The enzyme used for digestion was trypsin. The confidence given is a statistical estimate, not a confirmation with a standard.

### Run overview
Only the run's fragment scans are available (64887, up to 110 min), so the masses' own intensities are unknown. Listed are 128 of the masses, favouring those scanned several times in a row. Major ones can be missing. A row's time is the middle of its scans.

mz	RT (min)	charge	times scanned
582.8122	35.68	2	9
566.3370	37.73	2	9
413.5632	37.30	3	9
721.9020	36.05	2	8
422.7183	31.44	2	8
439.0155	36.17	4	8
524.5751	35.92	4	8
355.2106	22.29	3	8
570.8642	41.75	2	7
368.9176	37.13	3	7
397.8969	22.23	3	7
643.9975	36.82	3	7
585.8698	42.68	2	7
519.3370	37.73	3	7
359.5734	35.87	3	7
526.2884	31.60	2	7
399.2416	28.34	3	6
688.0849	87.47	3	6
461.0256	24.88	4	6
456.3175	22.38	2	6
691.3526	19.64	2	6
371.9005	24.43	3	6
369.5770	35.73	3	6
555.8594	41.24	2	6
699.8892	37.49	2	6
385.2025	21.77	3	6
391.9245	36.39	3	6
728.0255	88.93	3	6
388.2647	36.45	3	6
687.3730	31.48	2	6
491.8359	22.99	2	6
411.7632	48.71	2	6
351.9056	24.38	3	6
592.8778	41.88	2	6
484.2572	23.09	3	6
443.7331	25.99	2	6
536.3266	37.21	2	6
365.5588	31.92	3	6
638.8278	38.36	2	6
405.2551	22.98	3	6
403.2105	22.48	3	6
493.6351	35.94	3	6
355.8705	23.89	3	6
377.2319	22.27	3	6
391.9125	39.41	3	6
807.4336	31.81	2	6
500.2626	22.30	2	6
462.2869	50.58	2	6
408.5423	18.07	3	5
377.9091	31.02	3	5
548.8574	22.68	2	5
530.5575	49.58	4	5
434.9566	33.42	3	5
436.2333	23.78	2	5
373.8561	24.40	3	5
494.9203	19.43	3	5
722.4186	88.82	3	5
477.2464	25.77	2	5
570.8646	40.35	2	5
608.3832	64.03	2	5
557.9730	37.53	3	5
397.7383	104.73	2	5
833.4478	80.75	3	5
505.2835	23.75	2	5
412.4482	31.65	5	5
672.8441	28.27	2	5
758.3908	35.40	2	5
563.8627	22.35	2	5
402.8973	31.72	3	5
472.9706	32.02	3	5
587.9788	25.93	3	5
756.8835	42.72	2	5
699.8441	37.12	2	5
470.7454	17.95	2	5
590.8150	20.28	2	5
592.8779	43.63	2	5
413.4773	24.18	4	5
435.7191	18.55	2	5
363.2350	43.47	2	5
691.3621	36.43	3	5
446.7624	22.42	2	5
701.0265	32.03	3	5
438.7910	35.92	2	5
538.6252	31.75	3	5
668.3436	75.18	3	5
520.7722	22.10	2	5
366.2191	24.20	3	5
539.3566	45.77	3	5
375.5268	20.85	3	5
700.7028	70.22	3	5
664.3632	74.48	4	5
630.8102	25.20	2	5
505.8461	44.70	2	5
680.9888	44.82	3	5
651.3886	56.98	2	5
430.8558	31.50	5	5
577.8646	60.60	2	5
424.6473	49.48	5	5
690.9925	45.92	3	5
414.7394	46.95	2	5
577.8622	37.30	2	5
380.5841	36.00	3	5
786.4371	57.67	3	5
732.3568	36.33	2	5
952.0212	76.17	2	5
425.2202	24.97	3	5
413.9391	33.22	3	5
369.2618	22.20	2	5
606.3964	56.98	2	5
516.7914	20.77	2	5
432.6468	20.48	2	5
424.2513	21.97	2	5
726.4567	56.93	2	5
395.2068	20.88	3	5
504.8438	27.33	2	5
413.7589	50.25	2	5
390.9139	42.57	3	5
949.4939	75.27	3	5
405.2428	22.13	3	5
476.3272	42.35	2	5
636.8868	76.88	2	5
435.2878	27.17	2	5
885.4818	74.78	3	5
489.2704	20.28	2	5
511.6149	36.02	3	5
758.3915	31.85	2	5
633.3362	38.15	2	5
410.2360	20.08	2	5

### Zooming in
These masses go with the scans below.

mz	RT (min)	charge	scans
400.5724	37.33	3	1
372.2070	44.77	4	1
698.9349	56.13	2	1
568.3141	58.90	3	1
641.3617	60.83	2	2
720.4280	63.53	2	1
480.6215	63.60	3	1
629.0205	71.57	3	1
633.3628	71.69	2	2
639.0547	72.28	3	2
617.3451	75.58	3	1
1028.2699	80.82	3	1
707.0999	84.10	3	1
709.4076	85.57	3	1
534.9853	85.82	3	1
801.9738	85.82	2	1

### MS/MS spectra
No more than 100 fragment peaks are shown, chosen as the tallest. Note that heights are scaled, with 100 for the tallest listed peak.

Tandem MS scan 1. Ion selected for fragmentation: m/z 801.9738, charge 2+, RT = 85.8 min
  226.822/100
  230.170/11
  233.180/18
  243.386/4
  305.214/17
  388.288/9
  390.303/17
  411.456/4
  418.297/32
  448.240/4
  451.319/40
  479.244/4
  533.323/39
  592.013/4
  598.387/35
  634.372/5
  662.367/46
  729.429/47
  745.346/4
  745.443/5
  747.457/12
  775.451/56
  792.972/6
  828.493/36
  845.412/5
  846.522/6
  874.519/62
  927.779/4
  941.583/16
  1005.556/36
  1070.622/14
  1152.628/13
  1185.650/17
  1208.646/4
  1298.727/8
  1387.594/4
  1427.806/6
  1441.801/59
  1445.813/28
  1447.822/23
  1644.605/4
Call: (+304.21)-IDEIVMFK(+304.21) [99%]
Fragment annotation: 451.319: y(1); 598.387: y(2); 729.429: y(3); 828.493: y(4); 941.583: y(5); 1070.622: y(6); 1185.650: y(7); 418.297: b(1); 533.323: b(2); 662.367: b(3); 775.451: b(4); 874.519: b(5); 1005.556: b(6); 1152.628: b(7); 390.303: a(1); 634.372: a(3); 747.457: a(4); 846.522: a(5); 792.972: prec-18^2+; 305.214: cleaved tag

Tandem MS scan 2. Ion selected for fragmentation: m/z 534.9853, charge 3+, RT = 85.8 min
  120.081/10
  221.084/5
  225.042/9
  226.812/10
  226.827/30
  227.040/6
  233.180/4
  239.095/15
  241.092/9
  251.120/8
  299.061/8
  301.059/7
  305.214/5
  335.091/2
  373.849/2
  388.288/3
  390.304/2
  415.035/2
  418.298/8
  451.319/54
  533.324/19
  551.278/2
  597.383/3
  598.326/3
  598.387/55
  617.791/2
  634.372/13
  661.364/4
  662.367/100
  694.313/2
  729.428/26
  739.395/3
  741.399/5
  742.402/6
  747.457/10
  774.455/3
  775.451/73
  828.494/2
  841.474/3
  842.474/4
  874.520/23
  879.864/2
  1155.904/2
Same neutral mass as scan 1, in a different charge state and at about the same time. Recurring here: that scan's b(2), b(3), b(4), b(5), y(1), y(2), y(3) and y(4).
Call: (+304.21)-IDEIVMFK(+304.21) [99%]
Fragment annotation: 451.319: y(1); 598.387: y(2); 729.428: y(3); 828.494: y(4); 418.298: b(1); 533.324: b(2); 662.367: b(3); 775.451: b(4); 874.520: b(5); 390.304: a(1); 634.372: a(3); 747.457: a(4); 120.081: imm(F); 305.214: cleaved tag

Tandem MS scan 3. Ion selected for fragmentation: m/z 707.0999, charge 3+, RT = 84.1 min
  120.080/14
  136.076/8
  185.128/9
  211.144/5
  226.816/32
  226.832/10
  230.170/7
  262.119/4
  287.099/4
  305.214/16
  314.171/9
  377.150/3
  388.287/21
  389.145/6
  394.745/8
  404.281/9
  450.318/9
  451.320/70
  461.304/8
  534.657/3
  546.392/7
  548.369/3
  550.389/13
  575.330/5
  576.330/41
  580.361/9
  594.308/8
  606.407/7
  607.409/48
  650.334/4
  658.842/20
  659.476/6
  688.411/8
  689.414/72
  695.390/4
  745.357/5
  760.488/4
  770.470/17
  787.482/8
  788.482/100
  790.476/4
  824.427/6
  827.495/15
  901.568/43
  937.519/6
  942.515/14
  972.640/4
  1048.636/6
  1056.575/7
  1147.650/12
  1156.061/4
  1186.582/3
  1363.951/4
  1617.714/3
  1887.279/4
Call: ALELLK(+304.21)PLLEDEK(+304.21) [99%]
Fragment annotation: 451.320: y(1); 580.361: y(2); 695.390: y(3); 824.427: y(4); 937.519: y(5); 1147.650: y(7); 790.476: y(8)^2+; 185.128: b(2); 314.171: b(3); 972.640: b(6); 770.470: b(11)^2+; 305.214: cleaved tag

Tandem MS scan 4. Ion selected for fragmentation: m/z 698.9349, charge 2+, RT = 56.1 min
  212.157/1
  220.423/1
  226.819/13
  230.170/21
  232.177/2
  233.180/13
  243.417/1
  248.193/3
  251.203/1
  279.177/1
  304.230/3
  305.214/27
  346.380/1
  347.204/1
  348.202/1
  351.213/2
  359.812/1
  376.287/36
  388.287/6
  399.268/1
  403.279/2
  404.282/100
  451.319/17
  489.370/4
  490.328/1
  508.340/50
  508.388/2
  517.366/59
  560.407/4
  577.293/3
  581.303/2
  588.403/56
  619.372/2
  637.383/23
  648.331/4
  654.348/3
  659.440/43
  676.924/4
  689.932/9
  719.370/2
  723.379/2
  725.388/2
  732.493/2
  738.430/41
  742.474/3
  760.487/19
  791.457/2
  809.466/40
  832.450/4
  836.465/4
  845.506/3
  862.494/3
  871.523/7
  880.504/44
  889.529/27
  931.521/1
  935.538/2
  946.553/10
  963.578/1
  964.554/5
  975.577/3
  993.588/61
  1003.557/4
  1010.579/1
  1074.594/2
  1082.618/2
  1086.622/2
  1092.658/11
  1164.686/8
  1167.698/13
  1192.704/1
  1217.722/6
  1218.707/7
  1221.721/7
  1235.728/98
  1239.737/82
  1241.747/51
Call: (+304.21)-VLAATEGK(+304.21) [99%]
Fragment annotation: 451.319: y(1); 508.340: y(2); 637.383: y(3); 738.430: y(4); 809.466: y(5); 880.504: y(6); 993.588: y(7); 404.282: b(1); 517.366: b(2); 588.403: b(3); 659.440: b(4); 760.487: b(5); 889.529: b(6); 946.553: b(7); 490.328: y(2)-18; 619.372: y(3)-18; 791.457: y(5)-18; 862.494: y(6)-18; 975.577: y(7)-18; 742.474: b(5)-18; 871.523: b(6)-18; 376.287: a(1); 489.370: a(2); 560.407: a(3); 732.493: a(5); 689.932: prec-18^2+; 305.214: cleaved tag

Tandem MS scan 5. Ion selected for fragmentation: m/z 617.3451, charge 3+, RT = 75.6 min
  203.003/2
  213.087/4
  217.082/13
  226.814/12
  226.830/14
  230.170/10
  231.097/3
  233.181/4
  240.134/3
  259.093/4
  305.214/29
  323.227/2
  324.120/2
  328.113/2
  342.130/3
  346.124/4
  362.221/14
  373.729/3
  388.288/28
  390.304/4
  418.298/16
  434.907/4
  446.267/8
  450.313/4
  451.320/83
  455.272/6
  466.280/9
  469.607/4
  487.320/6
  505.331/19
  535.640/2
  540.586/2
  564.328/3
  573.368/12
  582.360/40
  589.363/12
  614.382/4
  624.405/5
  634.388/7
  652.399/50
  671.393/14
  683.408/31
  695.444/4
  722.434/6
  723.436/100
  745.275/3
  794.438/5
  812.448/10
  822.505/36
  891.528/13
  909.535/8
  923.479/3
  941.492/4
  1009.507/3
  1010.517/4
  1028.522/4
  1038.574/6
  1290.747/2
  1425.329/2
Call: (+304.21)-LSFAVSEETMK(+304.21) [99%]
Fragment annotation: 451.320: y(1); 582.360: y(2); 683.408: y(3); 812.448: y(4); 941.492: y(5); 1028.522: y(6); 418.298: b(1); 505.331: b(2); 652.399: b(3); 723.436: b(4); 822.505: b(5); 909.535: b(6); 1038.574: b(7); 794.438: y(4)-18; 923.479: y(5)-18; 1010.517: y(6)-18; 487.320: b(2)-18; 634.388: b(3)-18; 891.528: b(6)-18; 390.304: a(1); 624.405: a(3); 695.444: a(4); 213.087: ET-18 internal; 217.082: SE internal; 231.097: ET internal; 259.093: EE internal; 328.113: SEE-18 internal; 346.124: SEE internal; 305.214: cleaved tag

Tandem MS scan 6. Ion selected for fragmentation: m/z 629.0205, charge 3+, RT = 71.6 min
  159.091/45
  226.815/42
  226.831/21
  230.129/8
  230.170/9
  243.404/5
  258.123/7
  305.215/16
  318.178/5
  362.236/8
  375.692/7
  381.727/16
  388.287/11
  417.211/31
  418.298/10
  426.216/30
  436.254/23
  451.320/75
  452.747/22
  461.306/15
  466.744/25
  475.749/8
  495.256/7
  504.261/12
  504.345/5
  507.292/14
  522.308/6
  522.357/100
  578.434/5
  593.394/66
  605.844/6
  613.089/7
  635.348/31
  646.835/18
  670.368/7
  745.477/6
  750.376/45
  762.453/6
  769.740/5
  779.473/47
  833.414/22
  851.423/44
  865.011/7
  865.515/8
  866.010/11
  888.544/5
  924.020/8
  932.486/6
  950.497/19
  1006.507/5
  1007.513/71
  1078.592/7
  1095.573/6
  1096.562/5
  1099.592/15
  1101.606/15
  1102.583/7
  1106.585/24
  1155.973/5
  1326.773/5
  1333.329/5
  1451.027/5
Call: (+304.21)-MAQDTVGVWAAK(+304.21) [99%]
Fragment annotation: 451.320: y(1); 522.357: y(2); 593.394: y(3); 779.473: y(4); 436.254: b(1); 507.292: b(2); 635.348: b(3); 750.376: b(4); 851.423: b(5); 950.497: b(6); 1007.513: b(7); 1106.585: b(8); 504.345: y(2)-18; 762.453: y(4)-17; 381.727: y(4)-17^2+; 833.414: b(5)-18; 932.486: b(6)-18; 1078.592: a(8); 230.129: WA-28 internal; 258.123: WA internal; 159.091: imm(W); 305.215: cleaved tag

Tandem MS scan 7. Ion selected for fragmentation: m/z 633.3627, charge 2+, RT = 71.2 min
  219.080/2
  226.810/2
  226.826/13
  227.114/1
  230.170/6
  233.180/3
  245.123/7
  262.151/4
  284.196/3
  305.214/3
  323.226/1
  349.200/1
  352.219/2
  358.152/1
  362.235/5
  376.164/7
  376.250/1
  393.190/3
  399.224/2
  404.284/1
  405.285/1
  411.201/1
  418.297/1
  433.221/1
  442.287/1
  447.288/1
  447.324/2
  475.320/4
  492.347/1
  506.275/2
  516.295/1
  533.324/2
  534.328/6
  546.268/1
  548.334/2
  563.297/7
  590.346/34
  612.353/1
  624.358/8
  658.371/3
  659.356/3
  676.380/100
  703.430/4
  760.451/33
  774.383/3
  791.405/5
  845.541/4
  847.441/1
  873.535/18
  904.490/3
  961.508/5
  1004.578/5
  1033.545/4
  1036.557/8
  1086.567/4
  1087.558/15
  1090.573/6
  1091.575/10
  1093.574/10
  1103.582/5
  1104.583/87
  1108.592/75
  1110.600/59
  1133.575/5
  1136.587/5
Call: (+304.21)-GIDLGLMSR [99%]
Fragment annotation: 262.151: y(2); 393.190: y(3); 506.275: y(4); 563.297: y(5); 676.380: y(6); 791.405: y(7); 904.490: y(8); 362.235: b(1); 475.320: b(2); 590.346: b(3); 703.430: b(4); 760.451: b(5); 873.535: b(6); 1004.578: b(7); 245.123: y(2)-17; 376.164: y(3)-17; 546.268: y(5)-17; 658.371: y(6)-18; 659.356: y(6)-17; 774.383: y(7)-17; 447.324: a(2); 845.541: a(6); 624.358: prec-18^2+; 219.080: MS internal; 284.196: LGL internal; 399.224: IDLG internal; 305.214: cleaved tag

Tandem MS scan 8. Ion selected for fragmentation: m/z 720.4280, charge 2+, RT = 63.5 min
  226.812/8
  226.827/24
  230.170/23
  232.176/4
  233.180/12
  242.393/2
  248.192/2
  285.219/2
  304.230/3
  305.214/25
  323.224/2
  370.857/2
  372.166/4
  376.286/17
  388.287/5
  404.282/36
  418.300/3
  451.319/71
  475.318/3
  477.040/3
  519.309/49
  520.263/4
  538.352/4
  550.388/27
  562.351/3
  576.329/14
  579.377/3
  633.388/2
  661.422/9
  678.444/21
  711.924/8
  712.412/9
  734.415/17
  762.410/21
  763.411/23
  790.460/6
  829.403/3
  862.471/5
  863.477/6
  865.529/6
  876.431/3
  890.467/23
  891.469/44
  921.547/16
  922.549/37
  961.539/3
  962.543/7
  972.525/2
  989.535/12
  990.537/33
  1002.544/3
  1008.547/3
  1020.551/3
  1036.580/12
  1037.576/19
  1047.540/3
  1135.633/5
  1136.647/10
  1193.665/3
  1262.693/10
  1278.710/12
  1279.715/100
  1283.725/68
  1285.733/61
Call: (+304.21)-VDGWQVK(+304.21) [99%]
Fragment annotation: 451.319: y(1); 550.388: y(2); 678.444: y(3); 921.547: y(5); 1036.580: y(6); 404.282: b(1); 519.309: b(2); 576.329: b(3); 762.410: b(4); 890.467: b(5); 989.535: b(6); 661.422: y(3)-17; 376.286: a(1); 734.415: a(4); 862.471: a(5); 961.539: a(6); 372.166: GWQ internal; 305.214: cleaved tag

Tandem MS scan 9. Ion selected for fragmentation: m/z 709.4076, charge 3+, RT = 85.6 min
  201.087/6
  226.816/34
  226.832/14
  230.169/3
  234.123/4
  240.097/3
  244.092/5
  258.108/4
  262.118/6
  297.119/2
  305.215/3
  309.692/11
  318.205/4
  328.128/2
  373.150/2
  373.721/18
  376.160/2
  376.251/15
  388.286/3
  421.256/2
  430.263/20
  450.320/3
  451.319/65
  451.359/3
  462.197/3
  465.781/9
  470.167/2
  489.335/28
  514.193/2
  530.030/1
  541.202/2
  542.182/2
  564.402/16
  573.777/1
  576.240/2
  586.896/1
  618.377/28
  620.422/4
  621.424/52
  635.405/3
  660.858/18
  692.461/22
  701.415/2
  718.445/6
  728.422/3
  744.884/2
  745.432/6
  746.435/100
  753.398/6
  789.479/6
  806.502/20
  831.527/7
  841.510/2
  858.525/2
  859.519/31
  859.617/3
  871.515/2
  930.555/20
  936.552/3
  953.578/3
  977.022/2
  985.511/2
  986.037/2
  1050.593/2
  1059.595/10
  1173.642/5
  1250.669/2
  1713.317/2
Call: (+304.21)-AIEQIAENFNAGLK(+304.21) [99%]
Fragment annotation: 451.319: y(1); 564.402: y(2); 621.424: y(3); 692.461: y(4); 806.502: y(5); 953.578: y(6); 376.251: b(1); 489.335: b(2); 618.377: b(3); 746.435: b(4); 859.519: b(5); 930.555: b(6); 1059.595: b(7); 1173.642: b(8); 789.479: y(5)-17; 936.552: y(6)-17; 1050.593: y(7)-17; 1250.669: y(9)-17; 728.422: b(4)-18; 841.510: b(5)-18; 718.445: a(4); 831.527: a(5); 201.087: AE internal; 234.123: NF-28 internal; 240.097: EQ-18 internal; 244.092: EN internal; 258.108: EQ internal; 262.118: NF internal; 376.160: NFN internal; 462.197: AENF internal; 305.215: cleaved tag

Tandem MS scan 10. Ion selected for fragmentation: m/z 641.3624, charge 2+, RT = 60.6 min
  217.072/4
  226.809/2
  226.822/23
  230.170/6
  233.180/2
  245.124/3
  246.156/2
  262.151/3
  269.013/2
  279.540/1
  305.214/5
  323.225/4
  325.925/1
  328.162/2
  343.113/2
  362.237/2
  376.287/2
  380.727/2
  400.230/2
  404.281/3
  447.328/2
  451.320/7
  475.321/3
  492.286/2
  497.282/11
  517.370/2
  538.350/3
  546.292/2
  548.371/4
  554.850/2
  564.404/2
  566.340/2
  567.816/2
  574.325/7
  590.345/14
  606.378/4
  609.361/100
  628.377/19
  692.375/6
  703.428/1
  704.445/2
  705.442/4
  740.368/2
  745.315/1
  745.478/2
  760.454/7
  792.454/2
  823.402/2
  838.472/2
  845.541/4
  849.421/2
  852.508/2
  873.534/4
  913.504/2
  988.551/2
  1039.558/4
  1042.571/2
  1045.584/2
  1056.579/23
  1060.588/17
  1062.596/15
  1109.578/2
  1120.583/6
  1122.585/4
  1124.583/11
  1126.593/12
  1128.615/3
Relative to scan 7, this peptide measures about 16.00 Da heavier. Shared peaks include that scan's b(1), b(2), b(3), b(4), b(5), b(6) and y(2). Shifted by that mass: scan 7's y(6) to 692.375.
Call: (+304.21)-GIDLGLM(+15.99)SR [90%]
Fragment annotation: 262.151: y(2); 692.375: y(6); 362.237: b(1); 475.321: b(2); 590.345: b(3); 703.428: b(4); 760.454: b(5); 873.534: b(6); 245.124: y(2)-17; 628.377: y(6)-64; 447.328: a(2); 845.541: a(6); 609.361: prec-64^2+; 305.214: cleaved tag
Apparently also in the isolation window: (+304.21)-TSLVFGQM(+15.99)NEPPGAR (3+, m/z 642.00): 246.156: y(2); 400.230: y(4); 497.282: y(5); 606.378: b(3); 705.442: b(4); 740.368: y(7)

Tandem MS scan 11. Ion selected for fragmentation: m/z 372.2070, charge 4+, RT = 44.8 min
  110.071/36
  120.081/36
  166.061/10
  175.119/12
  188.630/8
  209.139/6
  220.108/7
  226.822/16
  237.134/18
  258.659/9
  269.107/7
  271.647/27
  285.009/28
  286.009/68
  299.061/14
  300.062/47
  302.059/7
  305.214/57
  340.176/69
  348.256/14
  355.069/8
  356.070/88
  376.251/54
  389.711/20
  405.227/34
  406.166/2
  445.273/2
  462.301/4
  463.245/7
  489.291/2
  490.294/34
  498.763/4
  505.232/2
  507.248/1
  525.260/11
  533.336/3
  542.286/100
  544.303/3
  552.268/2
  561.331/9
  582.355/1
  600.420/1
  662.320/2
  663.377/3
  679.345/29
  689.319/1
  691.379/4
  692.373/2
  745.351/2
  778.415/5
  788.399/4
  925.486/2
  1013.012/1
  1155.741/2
Call: (+304.21)-ANAFVHHMVR [99%]
Fragment annotation: 175.119: y(1); 405.227: y(3); 542.286: y(4); 271.647: y(4)^2+; 679.345: y(5); 340.176: y(5)^2+; 778.415: y(6); 389.711: y(6)^2+; 925.486: y(7); 463.245: y(7)^2+; 498.763: y(8)^2+; 376.251: b(1); 490.294: b(2); 561.331: b(3); 525.260: y(4)-17; 662.320: y(5)-17; 544.303: b(3)-17; 691.379: b(4)-17; 348.256: a(1); 462.301: a(2); 533.336: a(3); 209.139: VH-28 internal; 237.134: VH internal; 269.107: HM internal; 406.166: HHM internal; 505.232: VHHM internal; 110.071: imm(H); 120.081: imm(F); 305.214: cleaved tag

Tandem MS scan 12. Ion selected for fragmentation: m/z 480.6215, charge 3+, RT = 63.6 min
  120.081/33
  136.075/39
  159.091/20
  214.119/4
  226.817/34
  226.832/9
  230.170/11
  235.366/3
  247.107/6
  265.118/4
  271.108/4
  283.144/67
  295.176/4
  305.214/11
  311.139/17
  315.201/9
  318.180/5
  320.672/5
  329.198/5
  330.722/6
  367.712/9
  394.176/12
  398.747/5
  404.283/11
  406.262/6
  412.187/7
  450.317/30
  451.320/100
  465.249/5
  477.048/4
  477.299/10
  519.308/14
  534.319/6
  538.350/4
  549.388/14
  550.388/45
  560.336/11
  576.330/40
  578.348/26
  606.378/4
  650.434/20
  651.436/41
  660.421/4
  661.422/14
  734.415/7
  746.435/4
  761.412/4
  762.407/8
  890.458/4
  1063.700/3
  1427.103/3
Same neutral mass as scan 8, at another charge and at about the same time. Shared peaks include scan 8's b(1), b(2), b(3), b(4), b(5), y(1) and y(2).
Call: (+304.21)-VDGWQVK(+304.21) [99%]
Fragment annotation: 451.320: y(1); 550.388: y(2); 404.283: b(1); 519.308: b(2); 576.330: b(3); 762.407: b(4); 890.458: b(5); 661.422: y(3)-17; 734.415: a(4); 159.091: imm(W); 305.214: cleaved tag

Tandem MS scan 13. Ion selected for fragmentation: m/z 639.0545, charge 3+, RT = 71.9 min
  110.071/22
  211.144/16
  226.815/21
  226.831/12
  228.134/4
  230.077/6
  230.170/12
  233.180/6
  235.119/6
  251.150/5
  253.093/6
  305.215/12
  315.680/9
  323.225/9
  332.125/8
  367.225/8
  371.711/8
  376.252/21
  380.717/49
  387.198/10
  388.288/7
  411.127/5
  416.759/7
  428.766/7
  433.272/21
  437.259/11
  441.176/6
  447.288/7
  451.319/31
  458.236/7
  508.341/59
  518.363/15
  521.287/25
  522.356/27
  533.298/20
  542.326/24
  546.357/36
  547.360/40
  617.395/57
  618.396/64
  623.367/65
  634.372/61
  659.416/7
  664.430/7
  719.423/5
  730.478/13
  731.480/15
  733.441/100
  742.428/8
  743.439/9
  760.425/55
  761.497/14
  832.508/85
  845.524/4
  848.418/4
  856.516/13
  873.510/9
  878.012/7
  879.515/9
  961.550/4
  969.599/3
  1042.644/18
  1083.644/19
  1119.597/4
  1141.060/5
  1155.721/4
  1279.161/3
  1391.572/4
Call: (+304.21)-SEIVIPVIHDGK(+304.21) [99%]
Fragment annotation: 451.319: y(1); 508.341: y(2); 623.367: y(3); 760.425: y(4); 380.717: y(4)^2+; 873.510: y(5); 437.259: y(5)^2+; 521.287: b(2); 634.372: b(3); 733.441: b(4); 1042.644: b(7); 1155.721: b(8); 371.711: y(4)-18^2+; 211.144: IP internal; 251.150: IH internal; 253.093: HD internal; 110.071: imm(H); 305.215: cleaved tag

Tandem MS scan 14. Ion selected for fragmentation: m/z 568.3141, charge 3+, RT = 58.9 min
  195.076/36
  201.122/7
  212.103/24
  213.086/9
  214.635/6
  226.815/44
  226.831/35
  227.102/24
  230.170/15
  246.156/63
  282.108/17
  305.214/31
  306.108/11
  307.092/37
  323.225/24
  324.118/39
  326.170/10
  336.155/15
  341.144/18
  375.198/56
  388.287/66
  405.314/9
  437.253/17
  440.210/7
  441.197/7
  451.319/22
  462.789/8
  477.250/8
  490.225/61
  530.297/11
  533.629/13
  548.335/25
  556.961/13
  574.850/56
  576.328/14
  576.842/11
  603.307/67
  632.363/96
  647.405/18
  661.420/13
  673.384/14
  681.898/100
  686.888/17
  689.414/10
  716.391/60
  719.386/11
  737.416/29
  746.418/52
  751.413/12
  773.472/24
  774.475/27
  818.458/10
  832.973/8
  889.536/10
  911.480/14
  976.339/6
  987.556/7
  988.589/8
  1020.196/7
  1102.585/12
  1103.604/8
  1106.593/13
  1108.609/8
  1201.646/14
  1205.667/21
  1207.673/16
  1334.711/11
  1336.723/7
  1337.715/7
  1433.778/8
Call: NPEVDK(+304.21)LIDEAR [99%]
Fragment annotation: 246.156: y(2); 375.198: y(3); 490.225: y(4); 603.307: y(5); 716.391: y(6); 574.850: y(7)^2+; 632.363: y(8)^2+; 681.898: y(9)^2+; 746.418: y(10)^2+; 530.297: y(11)^3+; 212.103: b(2); 341.144: b(3); 440.210: b(4); 673.384: y(9)-17^2+; 737.416: y(10)-18^2+; 195.076: b(2)-17; 324.118: b(3)-17; 227.102: PE internal; 326.170: PEV internal; 441.197: PEVD internal; 548.335: DK(+304.21) internal; 647.405: VDK(+304.21) internal; 661.420: DK(+304.21)L internal; 305.214: cleaved tag

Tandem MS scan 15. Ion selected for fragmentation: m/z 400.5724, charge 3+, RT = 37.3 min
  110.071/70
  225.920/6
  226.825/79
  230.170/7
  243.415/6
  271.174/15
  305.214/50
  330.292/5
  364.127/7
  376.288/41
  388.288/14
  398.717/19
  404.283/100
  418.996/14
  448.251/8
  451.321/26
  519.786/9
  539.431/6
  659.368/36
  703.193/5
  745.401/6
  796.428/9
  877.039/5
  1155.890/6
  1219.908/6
Call: no confident match

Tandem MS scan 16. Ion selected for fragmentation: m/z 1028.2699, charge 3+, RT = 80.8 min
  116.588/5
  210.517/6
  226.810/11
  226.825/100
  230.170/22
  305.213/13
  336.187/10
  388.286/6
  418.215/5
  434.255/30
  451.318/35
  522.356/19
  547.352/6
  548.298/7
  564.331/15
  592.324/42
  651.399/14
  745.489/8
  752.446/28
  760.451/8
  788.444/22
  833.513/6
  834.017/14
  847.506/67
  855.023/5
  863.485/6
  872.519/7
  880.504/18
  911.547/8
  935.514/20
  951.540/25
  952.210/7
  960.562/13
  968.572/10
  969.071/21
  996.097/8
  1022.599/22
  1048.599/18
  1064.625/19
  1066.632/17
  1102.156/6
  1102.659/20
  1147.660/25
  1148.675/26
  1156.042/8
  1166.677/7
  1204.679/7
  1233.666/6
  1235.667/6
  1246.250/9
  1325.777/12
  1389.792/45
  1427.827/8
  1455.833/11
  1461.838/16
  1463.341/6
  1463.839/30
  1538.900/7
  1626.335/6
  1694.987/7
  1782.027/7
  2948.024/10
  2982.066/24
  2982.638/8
Call: (+304.21)-EGTPVFLVGGK(+304.21)PEVLAQTEAK(+304.21) [99%]
Fragment annotation: 451.318: y(1); 522.356: y(2); 651.399: y(3); 752.446: y(4); 880.504: y(5); 951.540: y(6); 1064.625: y(7); 1389.792: y(10); 911.547: y(11)^2+; 968.572: y(13)^2+; 1246.250: y(18)^2+; 434.255: b(1); 592.324: b(3); 788.444: b(5); 935.514: b(6); 1048.599: b(7); 1147.660: b(8); 1204.679: b(9); 847.506: b(11)^2+; 960.562: b(13)^2+; 1066.632: b(15)^2+; 1102.156: b(16)^2+; 863.485: y(5)-17; 564.331: a(3); 760.451: a(5); 1022.599: prec-17^3+; 547.352: GGK(+304.21) internal; 305.213: cleaved tag; 969.071: y(13)^2+ M+1

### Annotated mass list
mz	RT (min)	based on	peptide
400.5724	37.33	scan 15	unknown
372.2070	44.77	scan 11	(+304.21)-ANAFVHHMVR
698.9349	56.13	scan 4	(+304.21)-VLAATEGK(+304.21)
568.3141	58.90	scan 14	NPEVDK(+304.21)LIDEAR
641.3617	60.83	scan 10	(+304.21)-GIDLGLM(+15.99)SR
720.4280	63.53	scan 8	(+304.21)-VDGWQVK(+304.21)
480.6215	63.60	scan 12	(+304.21)-VDGWQVK(+304.21)
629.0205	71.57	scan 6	(+304.21)-MAQDTVGVWAAK(+304.21)
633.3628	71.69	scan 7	(+304.21)-GIDLGLMSR
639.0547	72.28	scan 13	(+304.21)-SEIVIPVIHDGK(+304.21)
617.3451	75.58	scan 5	(+304.21)-LSFAVSEETMK(+304.21)
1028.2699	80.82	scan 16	(+304.21)-EGTPVFLVGGK(+304.21)PEVLAQTEAK(+304.21)
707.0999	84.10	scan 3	ALELLK(+304.21)PLLEDEK(+304.21)
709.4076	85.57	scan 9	(+304.21)-AIEQIAENFNAGLK(+304.21)
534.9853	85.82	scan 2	(+304.21)-IDEIVMFK(+304.21)
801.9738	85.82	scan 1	(+304.21)-IDEIVMFK(+304.21)